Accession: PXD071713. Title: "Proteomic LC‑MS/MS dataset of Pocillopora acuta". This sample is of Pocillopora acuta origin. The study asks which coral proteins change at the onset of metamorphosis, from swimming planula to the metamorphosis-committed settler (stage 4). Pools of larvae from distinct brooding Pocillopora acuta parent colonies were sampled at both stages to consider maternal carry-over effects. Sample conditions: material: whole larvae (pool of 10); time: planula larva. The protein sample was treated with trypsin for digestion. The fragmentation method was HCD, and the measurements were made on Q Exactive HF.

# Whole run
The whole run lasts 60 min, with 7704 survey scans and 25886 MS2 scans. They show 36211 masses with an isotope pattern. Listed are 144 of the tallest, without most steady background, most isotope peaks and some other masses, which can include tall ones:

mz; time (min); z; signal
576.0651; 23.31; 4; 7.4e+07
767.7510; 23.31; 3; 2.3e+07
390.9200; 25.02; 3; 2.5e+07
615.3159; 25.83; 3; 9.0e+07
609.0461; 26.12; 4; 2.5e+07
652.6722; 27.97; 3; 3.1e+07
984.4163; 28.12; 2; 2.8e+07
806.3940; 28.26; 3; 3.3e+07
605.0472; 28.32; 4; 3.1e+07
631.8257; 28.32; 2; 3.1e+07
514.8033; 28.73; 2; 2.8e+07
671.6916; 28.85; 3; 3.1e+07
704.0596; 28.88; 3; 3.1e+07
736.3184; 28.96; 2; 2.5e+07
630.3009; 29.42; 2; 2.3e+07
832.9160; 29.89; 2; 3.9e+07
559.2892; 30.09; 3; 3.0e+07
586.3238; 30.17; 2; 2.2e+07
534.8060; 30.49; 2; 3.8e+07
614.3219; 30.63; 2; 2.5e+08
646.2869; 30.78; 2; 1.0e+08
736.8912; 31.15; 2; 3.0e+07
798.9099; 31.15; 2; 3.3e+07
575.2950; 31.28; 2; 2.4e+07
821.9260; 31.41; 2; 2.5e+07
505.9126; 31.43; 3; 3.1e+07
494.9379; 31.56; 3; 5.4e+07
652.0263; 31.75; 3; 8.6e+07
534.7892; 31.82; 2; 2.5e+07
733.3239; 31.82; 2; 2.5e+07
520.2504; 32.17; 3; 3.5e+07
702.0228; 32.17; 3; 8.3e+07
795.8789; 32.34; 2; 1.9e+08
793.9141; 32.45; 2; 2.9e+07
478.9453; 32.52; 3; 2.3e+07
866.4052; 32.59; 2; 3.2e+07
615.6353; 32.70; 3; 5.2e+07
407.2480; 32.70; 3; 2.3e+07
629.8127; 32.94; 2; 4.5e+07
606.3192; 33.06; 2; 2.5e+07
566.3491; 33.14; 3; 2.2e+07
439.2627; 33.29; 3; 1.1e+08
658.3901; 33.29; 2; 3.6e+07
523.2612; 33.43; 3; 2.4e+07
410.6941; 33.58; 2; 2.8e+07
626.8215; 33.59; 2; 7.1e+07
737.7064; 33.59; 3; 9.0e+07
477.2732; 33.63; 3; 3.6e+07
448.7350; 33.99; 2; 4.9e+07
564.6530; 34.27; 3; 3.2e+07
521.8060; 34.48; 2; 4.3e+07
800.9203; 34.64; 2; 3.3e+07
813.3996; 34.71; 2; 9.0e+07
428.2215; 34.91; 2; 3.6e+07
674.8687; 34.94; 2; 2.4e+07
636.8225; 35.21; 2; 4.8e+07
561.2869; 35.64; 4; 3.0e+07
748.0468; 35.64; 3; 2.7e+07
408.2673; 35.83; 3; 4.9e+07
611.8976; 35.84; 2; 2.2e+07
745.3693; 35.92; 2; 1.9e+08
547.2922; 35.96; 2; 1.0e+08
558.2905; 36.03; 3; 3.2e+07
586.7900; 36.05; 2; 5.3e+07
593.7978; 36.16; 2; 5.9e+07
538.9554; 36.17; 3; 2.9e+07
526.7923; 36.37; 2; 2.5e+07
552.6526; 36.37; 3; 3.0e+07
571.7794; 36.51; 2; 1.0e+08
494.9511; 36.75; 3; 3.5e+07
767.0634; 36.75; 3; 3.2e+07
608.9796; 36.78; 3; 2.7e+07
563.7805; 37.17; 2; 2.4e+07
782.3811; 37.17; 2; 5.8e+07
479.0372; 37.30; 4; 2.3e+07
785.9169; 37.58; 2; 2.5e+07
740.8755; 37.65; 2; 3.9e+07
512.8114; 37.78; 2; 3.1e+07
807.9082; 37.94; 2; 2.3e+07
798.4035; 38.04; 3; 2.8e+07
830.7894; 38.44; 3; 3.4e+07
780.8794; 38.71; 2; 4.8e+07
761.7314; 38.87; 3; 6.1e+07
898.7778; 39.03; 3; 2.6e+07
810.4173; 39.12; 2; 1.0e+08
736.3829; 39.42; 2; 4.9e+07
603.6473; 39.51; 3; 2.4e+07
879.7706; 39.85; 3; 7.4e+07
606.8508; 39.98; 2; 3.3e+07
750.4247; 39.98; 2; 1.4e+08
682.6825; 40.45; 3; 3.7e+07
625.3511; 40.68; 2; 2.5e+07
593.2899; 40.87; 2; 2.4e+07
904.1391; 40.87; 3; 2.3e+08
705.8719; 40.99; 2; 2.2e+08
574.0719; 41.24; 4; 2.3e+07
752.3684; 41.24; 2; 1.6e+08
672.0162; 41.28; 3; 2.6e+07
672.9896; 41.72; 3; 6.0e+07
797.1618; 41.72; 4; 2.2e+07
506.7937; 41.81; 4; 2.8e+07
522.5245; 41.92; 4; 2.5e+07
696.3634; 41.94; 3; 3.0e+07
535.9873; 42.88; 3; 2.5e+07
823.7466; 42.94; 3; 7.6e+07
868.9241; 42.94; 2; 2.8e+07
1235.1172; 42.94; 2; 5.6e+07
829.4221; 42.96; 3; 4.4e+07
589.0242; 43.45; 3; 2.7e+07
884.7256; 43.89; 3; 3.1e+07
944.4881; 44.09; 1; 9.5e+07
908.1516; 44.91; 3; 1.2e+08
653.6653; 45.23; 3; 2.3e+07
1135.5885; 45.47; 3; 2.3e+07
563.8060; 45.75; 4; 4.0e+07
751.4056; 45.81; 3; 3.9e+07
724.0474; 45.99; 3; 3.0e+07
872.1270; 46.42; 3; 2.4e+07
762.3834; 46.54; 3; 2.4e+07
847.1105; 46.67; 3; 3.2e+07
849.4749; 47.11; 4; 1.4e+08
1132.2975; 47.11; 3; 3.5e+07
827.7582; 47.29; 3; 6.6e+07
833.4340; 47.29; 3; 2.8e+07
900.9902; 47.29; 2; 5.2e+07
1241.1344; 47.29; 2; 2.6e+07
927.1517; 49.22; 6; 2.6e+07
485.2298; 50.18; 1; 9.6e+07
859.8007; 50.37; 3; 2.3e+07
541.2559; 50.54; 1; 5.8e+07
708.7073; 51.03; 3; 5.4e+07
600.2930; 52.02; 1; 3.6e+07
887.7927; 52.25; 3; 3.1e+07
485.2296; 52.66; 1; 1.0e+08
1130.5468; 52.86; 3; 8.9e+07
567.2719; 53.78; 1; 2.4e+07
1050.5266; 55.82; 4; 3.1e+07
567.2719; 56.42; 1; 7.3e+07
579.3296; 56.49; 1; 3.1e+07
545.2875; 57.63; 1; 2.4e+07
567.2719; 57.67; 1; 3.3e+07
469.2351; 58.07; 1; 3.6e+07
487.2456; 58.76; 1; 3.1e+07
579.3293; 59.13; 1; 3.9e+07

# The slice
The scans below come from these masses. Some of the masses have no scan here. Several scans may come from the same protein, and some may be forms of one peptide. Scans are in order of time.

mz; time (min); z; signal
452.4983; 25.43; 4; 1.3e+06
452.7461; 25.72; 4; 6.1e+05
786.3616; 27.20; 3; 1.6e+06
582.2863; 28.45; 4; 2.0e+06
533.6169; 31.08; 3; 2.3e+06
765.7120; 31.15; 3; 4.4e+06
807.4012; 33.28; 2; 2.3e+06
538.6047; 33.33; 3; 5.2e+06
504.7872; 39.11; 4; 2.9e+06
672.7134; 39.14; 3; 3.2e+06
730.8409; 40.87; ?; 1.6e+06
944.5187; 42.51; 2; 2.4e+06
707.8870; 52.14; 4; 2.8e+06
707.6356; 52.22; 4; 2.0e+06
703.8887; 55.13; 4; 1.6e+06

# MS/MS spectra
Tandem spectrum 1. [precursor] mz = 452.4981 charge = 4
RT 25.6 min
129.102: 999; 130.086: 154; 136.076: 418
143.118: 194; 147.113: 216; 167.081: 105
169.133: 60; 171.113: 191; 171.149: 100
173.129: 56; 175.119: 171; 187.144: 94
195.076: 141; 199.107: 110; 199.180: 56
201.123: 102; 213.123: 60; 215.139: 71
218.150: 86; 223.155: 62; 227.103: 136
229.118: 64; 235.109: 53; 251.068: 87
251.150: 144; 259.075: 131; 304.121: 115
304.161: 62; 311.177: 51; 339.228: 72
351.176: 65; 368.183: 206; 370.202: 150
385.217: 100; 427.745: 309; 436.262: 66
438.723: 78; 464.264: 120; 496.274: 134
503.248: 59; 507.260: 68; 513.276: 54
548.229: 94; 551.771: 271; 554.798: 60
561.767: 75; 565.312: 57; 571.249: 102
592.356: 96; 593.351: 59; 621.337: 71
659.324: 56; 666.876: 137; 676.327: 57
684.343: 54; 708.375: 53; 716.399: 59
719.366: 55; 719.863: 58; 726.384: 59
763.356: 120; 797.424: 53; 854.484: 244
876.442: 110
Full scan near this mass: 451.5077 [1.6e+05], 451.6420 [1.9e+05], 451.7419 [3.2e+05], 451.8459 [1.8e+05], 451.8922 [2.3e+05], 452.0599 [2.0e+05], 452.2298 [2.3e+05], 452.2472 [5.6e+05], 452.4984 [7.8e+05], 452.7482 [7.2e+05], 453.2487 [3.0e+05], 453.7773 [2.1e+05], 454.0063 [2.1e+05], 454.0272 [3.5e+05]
Top hit: GGVHLKIPELSKDEER (confident)
Interpreted peaks:
  175.119 y1
  304.161 y2
  351.176 b4
  368.183 y9+++
  438.723 y7++
  464.264 b5
  503.248 y8++
  548.229 y4
  551.771 y9++
  592.356 b6
  676.327 y5
  763.356 y6
  797.424 y13++
  876.442 y7

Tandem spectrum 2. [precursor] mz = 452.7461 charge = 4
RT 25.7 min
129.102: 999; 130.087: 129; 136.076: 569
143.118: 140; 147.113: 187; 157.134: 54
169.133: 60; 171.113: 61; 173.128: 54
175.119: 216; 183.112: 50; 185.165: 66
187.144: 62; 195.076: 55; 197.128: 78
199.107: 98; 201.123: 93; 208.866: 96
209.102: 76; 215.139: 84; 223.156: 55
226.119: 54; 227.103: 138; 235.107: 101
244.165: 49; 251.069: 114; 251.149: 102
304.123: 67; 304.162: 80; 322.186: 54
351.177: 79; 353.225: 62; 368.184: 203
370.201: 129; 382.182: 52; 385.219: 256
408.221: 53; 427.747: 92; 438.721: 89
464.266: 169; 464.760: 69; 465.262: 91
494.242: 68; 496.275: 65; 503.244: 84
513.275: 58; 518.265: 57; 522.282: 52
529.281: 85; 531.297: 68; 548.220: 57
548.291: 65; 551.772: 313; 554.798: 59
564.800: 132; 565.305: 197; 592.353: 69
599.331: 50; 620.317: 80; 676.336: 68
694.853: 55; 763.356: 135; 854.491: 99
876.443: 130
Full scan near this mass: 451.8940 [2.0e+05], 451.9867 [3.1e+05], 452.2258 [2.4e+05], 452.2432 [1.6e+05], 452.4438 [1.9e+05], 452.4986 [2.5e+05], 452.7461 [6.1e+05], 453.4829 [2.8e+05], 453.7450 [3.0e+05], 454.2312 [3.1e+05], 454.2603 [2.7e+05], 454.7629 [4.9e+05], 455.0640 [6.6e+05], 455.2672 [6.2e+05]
Top hit: GGVHLKIPELSKDEER selected as M+1 (confident)
Interpreted peaks:
  175.119 y1
  304.162 y2
  351.177 b4
  353.225 b7++
  368.184 y9+++
  382.182 y6++
  438.721 y7++
  464.266 b5
  494.242 y8-H2O++
  503.244 y8++
  551.772 y9++
  592.353 b6
  676.336 y5
  763.356 y6
  876.443 y7

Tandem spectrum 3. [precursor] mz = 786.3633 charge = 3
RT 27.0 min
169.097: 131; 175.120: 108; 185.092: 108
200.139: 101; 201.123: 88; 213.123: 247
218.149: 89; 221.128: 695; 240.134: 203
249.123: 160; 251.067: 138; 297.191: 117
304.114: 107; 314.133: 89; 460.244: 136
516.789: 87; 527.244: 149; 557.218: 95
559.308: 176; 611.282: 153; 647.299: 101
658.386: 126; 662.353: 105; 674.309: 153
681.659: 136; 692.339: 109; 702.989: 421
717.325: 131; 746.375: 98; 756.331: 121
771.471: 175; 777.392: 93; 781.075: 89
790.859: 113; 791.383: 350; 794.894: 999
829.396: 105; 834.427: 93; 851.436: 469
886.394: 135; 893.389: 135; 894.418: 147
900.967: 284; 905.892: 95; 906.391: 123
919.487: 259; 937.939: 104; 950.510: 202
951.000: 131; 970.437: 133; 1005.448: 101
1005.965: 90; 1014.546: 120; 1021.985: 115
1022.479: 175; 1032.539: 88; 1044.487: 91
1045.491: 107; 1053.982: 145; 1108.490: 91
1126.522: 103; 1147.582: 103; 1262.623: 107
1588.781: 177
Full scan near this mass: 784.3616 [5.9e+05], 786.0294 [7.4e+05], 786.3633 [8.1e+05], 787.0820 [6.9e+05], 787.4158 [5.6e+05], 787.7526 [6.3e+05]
Top hit: TFPAKDDFPDLSQHNNYM[Oxidation]AK selected as M+2 (confident)
Interpreted peaks:
  200.139 y2-H2O
  201.123 y2-NH3
  218.149 y2
  221.128 a2
  249.123 b2
  297.191 internal-PAK
  527.244 internal-PAKDD
  611.282 y10++
  674.309 internal-PAKDDF
  692.339 y6-CH4SO
  702.989 y18+++
  717.325 y12++
  756.331 y6
  790.859 y13++
  829.396 y7-CH4SO
  893.389 y7
  905.892 y15++
  906.391 y15++ iso1
  1005.448 y17++
  1021.985 y18-CH4SO++
  1022.479 y18-CH4SO++ iso1
  1044.487 y9-CH4SO
  1045.491 y9-CH4SO iso1
  1053.982 y18++
  1108.490 y9

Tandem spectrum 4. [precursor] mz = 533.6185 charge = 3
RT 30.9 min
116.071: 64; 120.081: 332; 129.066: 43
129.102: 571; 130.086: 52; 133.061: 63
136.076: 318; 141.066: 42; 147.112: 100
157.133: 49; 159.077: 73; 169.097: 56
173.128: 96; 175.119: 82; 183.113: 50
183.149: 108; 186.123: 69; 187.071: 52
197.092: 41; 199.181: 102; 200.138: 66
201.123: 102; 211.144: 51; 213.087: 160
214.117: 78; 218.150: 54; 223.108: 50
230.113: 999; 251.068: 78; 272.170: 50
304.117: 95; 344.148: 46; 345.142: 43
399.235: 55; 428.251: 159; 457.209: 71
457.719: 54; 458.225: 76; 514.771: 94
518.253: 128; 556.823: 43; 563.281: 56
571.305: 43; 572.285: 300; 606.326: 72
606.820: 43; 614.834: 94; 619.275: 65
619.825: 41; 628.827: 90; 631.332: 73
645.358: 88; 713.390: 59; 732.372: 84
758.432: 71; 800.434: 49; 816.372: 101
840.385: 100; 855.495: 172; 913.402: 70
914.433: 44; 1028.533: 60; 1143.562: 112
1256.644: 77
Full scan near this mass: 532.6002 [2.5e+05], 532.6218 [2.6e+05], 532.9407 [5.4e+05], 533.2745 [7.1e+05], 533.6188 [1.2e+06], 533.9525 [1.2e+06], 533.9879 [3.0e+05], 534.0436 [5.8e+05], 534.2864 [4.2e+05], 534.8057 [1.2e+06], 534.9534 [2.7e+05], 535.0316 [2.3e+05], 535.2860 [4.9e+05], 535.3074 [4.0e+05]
Top hit: RLEKGESIDDLIPN (confident)
Interpreted peaks:
  133.061 y1
  213.087 y2-NH3
  230.113 y2
  399.235 b3
  428.251 internal-LEKG
  514.771 b9++
  563.281 b10-H2O++
  571.305 y5
  572.285 b10++
  619.825 b11-H2O++
  628.827 b11++
  713.390 b6
  800.434 b7
  1028.533 b9
  1143.562 b10
  1256.644 b11

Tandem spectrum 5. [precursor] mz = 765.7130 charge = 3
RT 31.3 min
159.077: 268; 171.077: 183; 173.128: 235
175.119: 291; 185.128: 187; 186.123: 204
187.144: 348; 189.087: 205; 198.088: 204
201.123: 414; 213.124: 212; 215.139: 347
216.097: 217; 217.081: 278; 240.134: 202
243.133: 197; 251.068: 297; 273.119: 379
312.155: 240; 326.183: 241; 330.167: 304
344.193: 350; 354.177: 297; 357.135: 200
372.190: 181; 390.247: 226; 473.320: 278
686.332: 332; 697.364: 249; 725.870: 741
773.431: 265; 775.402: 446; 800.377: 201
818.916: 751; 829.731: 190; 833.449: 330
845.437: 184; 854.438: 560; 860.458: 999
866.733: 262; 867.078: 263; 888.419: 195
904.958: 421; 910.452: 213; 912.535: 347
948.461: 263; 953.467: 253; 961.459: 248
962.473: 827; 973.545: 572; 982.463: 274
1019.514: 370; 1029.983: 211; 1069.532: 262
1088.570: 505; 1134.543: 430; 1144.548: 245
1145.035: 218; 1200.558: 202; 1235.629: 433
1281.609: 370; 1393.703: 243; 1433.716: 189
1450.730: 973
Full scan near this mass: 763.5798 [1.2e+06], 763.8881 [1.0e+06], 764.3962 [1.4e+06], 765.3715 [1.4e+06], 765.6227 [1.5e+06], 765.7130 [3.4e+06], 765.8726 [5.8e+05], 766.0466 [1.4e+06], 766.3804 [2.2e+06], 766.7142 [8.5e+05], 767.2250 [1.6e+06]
Top hit: GTGGVDTASVGGTFDISNADRLGK (confident)
Interpreted peaks:
  159.077 b2
  173.128 internal-IS-CO
  186.123 y2-H2O
  189.087 internal-DT-CO
  198.088 b3-H2O
  201.123 internal-IS
  216.097 b3
  217.081 internal-DT
  273.119 b4
  344.193 a5
  354.177 b5-H2O
  372.190 b5
  473.320 y4
  697.364 y13++
  725.870 y14++
  773.431 y7
  775.402 y15++
  818.916 y16++
  845.437 y17-H2O++
  854.438 y17++
  860.458 y8
  904.958 y18++
  953.467 y19-H2O++
  962.473 y19++
  973.545 y9
  1088.570 y10
  1235.629 y11
  1393.703 y13
  1433.716 y14-NH3
  1450.730 y14

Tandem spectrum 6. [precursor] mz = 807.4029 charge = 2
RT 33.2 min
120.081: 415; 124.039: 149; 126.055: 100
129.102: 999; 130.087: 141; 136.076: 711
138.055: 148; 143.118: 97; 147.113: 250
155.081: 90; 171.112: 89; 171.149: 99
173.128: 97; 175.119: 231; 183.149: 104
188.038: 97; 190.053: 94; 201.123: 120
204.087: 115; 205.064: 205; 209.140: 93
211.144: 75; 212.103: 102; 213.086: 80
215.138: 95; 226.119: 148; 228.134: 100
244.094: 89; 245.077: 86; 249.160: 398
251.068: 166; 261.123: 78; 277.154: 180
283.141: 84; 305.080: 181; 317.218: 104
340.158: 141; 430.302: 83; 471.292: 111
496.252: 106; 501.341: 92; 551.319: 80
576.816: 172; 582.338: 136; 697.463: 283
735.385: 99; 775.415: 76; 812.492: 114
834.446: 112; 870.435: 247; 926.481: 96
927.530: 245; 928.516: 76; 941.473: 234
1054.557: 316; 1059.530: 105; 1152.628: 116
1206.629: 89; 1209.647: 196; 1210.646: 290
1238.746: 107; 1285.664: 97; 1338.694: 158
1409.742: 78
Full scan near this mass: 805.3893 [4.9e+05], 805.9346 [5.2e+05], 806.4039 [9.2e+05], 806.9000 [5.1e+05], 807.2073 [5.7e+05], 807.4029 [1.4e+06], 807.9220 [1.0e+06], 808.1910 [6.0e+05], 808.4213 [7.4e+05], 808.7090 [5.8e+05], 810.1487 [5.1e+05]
Top hit: GM[Oxidation]AGAGVLAGFDEFKK (confident)
Interpreted peaks:
  120.081 imm(F)
  129.102 y1-H2O
  130.087 y1-NH3
  147.113 y1
  205.064 b2
  212.103 b3-CH4SO
  228.134 internal-AGV
  496.252 b7-CH4SO
  551.319 y4
  870.435 y7
  941.473 y8
  1054.557 y9
  1210.646 y11
  1338.694 y13
  1409.742 y14

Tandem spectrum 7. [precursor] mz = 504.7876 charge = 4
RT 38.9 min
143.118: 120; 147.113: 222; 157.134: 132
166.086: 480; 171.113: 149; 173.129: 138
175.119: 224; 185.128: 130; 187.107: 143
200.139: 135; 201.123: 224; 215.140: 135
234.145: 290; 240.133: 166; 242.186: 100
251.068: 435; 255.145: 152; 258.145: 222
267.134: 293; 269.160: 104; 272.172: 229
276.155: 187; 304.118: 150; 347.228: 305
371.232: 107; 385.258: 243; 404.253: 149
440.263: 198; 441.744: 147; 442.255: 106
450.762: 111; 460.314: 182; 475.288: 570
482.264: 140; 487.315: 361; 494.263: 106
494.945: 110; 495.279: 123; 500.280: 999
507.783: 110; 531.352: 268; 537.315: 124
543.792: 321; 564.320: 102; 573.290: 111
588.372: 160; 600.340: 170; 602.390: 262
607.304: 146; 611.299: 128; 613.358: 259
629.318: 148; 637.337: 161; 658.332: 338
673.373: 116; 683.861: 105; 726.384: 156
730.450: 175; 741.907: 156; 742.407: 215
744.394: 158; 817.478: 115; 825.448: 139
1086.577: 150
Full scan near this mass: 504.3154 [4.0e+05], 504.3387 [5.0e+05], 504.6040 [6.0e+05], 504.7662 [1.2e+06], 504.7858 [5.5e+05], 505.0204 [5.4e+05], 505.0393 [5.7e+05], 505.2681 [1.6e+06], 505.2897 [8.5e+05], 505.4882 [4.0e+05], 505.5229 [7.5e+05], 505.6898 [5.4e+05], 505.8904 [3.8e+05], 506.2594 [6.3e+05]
Top hit: KLHFIENFGLSGAAAIISK (confident)
Interpreted peaks:
  147.113 y1
  234.145 y2
  240.133 internal-GLS-H2O
  242.186 b2
  255.145 b4-NH3++
  258.145 internal-GLS
  347.228 y3
  441.744 b7++
  460.314 y4
  500.280 precursor-H2O++++
  531.352 y5
  543.792 b9++
  600.340 b10++
  602.390 y6
  730.450 y8
  817.478 y9
  1086.577 b9

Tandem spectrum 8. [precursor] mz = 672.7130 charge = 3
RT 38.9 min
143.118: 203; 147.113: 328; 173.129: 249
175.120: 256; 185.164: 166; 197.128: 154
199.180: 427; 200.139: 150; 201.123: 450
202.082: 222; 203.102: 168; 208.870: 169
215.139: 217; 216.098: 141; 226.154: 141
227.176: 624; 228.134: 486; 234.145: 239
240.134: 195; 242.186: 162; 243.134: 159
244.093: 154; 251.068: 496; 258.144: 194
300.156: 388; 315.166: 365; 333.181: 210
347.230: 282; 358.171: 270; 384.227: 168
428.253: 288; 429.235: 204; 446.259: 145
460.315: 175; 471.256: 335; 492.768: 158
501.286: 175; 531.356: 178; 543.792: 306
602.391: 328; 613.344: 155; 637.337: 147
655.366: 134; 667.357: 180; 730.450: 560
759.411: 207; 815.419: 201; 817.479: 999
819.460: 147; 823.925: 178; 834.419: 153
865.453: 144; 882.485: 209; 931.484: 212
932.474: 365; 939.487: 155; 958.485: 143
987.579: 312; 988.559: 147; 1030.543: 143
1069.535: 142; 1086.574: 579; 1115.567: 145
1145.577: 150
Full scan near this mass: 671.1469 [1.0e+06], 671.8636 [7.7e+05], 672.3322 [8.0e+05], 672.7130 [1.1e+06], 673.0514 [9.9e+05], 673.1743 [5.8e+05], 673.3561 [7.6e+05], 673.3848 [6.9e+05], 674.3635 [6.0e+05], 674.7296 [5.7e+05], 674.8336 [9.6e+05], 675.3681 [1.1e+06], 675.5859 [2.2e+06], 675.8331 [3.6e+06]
The same neutral mass as scan 7, at another charge and at about the same time. Shared peaks include scan 7's y1, y2, y3, y4, y5, y6, y8 and y9.
Top hit: KLHFIENFGLSGAAAIISK (confident)
Interpreted peaks:
  147.113 y1
  216.098 internal-SGA
  234.145 y2
  240.134 internal-GLS-H2O
  242.186 b2
  258.144 internal-GLS
  315.166 internal-GLSG
  347.230 y3
  460.315 y4
  531.356 y5
  543.792 b9++
  602.391 y6
  730.450 y8
  817.479 y9
  819.460 y16++
  865.453 b7-NH3
  882.485 b7
  987.579 y11
  1069.535 b9-NH3
  1086.574 b9

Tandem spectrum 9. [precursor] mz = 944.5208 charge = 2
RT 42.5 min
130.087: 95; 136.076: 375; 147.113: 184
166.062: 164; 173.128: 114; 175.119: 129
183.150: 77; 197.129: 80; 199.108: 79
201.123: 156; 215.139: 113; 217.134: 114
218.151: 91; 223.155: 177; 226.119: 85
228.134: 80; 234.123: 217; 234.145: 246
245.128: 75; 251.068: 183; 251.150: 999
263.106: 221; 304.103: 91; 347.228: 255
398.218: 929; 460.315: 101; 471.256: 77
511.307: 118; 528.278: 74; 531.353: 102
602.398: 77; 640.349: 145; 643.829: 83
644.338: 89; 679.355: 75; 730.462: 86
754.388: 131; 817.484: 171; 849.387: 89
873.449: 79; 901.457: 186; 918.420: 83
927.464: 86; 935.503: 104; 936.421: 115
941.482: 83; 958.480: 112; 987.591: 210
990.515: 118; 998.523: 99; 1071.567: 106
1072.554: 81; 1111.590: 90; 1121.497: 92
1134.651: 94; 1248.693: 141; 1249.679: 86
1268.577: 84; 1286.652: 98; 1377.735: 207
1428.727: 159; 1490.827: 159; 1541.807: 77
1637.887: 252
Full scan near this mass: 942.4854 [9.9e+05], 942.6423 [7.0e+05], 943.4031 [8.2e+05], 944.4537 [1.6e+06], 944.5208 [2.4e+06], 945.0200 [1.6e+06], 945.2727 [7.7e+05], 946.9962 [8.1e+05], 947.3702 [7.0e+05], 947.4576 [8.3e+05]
Against scan 8, the neutral mass is about 128.09 Da lighter. Shared peaks include that scan's y1, y2, y3, y4, y5, y9 and y11. Moved by the same mass: scan 8's b7 to 754.388 (b6 here), b9 to 958.480 (b8 here).
Top hit: LHFIENFGLSGAAAIISK (confident)
Interpreted peaks:
  130.087 y1-NH3
  147.113 y1
  173.128 internal-LS-CO
  201.123 internal-LS
  223.155 a2
  234.145 y2
  251.150 b2
  347.228 y3
  398.218 b3
  460.315 y4
  511.307 b4
  531.353 y5
  640.349 b5
  643.829 b12++
  679.355 b13++
  754.388 b6
  817.484 y9
  901.457 b7
  935.503 precursor-H2O++
  958.480 b8
  987.591 y11
  1071.567 b9
  1134.651 y12
  1248.693 y13
  1286.652 b12
  1377.735 y14
  1428.727 b14
  1490.827 y15
  1541.807 b15
  1637.887 y16

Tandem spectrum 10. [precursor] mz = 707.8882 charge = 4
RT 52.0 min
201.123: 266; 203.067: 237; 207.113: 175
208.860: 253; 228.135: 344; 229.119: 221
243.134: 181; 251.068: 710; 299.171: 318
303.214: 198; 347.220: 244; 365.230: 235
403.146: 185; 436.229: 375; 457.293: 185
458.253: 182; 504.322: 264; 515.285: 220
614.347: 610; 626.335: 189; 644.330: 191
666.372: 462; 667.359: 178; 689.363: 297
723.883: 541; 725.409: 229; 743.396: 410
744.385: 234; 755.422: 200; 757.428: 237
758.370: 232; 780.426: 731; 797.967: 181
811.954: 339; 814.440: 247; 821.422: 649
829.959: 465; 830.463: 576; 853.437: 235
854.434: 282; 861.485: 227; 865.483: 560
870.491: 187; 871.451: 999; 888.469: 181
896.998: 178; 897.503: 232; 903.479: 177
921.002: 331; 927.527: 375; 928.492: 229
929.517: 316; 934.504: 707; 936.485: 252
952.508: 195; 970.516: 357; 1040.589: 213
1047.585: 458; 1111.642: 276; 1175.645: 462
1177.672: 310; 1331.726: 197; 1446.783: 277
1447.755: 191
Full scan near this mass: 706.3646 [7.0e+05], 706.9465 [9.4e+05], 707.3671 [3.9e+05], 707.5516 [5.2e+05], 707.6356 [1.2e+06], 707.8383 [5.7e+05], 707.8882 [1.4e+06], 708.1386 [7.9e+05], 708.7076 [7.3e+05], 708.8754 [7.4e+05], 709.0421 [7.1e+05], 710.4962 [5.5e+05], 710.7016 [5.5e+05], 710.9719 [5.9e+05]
Top hit: LGKSEVEQVQAVIDGVQLLIEM[Oxidation]EKR selected as M+1 (confident)
Interpreted peaks:
  201.123 internal-EV-CO
  228.135 internal-QV
  229.119 internal-EV
  243.134 internal-IE
  299.171 internal-VQA
  303.214 y2
  436.229 b8++
  515.285 b5
  614.347 b6
  626.335 b12-NH3++
  666.372 y11++
  723.883 y12++
  743.396 b7
  780.426 y13++
  821.422 y6
  829.959 y14++
  830.463 y14++ iso1
  853.437 b8-H2O
  854.434 b8-NH3
  865.483 y15++
  871.451 b8
  897.503 y16-CH4SO++
  921.002 y16-NH3++
  929.517 y16++
  934.504 y7
  952.508 b9-H2O
  970.516 b9
  1047.585 y8
  1111.642 y9-CH4SO
  1175.645 y9
  1331.726 y11

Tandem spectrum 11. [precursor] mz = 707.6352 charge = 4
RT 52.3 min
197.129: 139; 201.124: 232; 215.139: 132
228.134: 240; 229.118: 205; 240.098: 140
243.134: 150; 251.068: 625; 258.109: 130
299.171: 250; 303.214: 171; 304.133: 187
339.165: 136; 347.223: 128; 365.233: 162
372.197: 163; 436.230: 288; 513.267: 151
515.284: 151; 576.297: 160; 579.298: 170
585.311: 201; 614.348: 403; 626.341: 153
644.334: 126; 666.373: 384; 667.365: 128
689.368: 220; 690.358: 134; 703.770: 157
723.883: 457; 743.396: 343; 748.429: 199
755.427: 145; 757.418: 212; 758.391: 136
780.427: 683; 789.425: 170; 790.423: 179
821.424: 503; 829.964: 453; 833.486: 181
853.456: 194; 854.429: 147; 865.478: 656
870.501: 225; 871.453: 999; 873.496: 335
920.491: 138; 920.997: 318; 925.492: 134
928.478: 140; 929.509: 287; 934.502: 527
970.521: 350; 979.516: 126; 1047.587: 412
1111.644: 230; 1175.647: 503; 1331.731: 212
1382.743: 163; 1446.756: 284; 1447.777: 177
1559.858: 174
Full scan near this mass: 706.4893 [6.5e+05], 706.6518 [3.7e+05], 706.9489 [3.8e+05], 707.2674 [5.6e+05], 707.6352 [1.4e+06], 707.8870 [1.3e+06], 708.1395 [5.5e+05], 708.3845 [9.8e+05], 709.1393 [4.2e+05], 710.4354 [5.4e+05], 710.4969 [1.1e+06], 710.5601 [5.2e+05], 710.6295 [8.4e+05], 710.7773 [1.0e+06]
Top hit: LGKSEVEQVQAVIDGVQLLIEM[Oxidation]EKR (confident)
Interpreted peaks:
  201.124 internal-EV-CO
  215.139 internal-IE-CO
  228.134 internal-QV
  229.118 internal-EV
  240.098 internal-EQ-H2O
  243.134 internal-IE
  258.109 internal-EQ
  299.171 internal-VQA
  303.214 y2
  372.197 b7++
  436.230 b8++
  515.284 b5
  579.298 y4
  585.311 b11++
  614.348 b6
  626.341 b12-NH3++
  644.334 y5-CH4SO
  666.373 y11++
  723.883 y12++
  743.396 b7
  748.429 y13-CH4SO++
  757.418 y6-CH4SO
  780.427 y13++
  821.424 y6
  829.964 y14++
  833.486 y15-CH4SO++
  854.429 b8-NH3
  865.478 y15++
  870.501 y7-CH4SO
  871.453 b8
  920.997 y16-NH3++
  929.509 y16++
  934.502 y7
  970.521 b9
  1047.587 y8
  1111.644 y9-CH4SO
  1175.647 y9
  1331.731 y11
  1446.756 y12
  1559.858 y13

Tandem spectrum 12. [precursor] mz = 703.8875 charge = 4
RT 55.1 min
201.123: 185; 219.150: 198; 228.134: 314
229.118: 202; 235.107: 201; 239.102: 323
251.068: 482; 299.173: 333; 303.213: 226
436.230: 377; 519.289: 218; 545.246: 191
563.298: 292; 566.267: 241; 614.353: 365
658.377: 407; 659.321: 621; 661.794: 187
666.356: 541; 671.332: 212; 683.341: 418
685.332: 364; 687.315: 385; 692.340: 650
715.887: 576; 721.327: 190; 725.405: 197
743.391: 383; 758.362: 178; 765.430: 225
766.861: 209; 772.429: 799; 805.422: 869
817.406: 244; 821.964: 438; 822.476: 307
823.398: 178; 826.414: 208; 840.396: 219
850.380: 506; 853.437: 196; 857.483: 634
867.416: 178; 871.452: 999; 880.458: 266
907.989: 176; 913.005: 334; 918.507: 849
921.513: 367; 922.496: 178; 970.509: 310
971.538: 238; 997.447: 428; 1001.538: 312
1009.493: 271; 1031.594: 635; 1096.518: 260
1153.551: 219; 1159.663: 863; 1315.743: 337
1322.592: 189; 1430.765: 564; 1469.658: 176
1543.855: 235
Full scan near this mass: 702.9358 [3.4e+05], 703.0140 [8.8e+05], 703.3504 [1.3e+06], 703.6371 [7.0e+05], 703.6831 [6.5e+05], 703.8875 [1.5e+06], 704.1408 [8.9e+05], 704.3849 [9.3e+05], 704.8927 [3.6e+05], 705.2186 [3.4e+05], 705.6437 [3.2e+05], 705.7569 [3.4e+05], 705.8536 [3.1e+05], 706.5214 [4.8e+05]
Top hit: LGKSEVEQVQAVIDGVQLLIEMEKR selected as M+1 (confident)
Interpreted peaks:
  201.123 internal-EV-CO
  228.134 internal-QV
  229.118 internal-EV
  299.173 internal-VQA
  303.213 y2
  436.230 b8++
  563.298 y4
  614.353 b6
  658.377 y11++
  692.340 y5
  715.887 y12++
  743.391 b7
  772.429 y13++
  805.422 y6
  821.964 y14++
  853.437 b8-H2O
  857.483 y15++
  871.452 b8
  913.005 y16-NH3++
  918.507 y7
  921.513 y16++
  1031.594 y8
  1159.663 y9
  1315.743 y11
  1430.765 y12
  1543.855 y13

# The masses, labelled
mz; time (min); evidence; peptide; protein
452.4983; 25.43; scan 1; GGVHLKIPELSKDEER; creatine kinase (A0A3M6TTQ9)
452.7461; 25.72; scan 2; GGVHLKIPELSKDEER selected as M+1; creatine kinase (A0A3M6TTQ9)
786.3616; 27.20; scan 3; TFPAKDDFPDLSQHNNYM[Oxidation]AK selected as M+2; creatine kinase (A0A3M6TTQ9)
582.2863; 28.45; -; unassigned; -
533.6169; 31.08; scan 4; RLEKGESIDDLIPN; creatine kinase (A0A3M6TTQ9)
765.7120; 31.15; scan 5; GTGGVDTASVGGTFDISNADRLGK; creatine kinase (A0A3M6TTQ9)
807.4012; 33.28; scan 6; GM[Oxidation]AGAGVLAGFDEFKK; ADP/ATP translocase (A0A3M6UU20)
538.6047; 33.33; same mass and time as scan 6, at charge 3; GM[Oxidation]AGAGVLAGFDEFKK; ADP/ATP translocase (A0A3M6UU20)
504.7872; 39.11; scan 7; KLHFIENFGLSGAAAIISK; ADP/ATP translocase (A0A3M6UU20)
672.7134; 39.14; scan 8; KLHFIENFGLSGAAAIISK; ADP/ATP translocase (A0A3M6UU20)
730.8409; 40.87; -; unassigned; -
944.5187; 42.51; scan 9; LHFIENFGLSGAAAIISK; ADP/ATP translocase (A0A3M6UU20)
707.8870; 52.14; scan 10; LGKSEVEQVQAVIDGVQLLIEM[Oxidation]EKR selected as M+1; creatine kinase (A0A3M6TTQ9)
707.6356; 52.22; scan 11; LGKSEVEQVQAVIDGVQLLIEM[Oxidation]EKR; creatine kinase (A0A3M6TTQ9)
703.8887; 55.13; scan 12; LGKSEVEQVQAVIDGVQLLIEMEKR selected as M+1; creatine kinase (A0A3M6TTQ9)

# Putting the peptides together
- Scans 1, 2, 3, 4, 5, 10, 11 and 12: 5 peptides of creatine kinase (pdam_00009166, A0A3M6TTQ9, Pocillopora damicornis). These scans cover residues 10-29, 289-304 and 318-376 of its 376 residues.
- Scans 6, 7, 8 and 9: 3 peptides of ADP/ATP translocase (pdam_00008238, A0A3M6UU20, Pocillopora damicornis). These scans cover residues 10-28 and 283-298 of its 308 residues.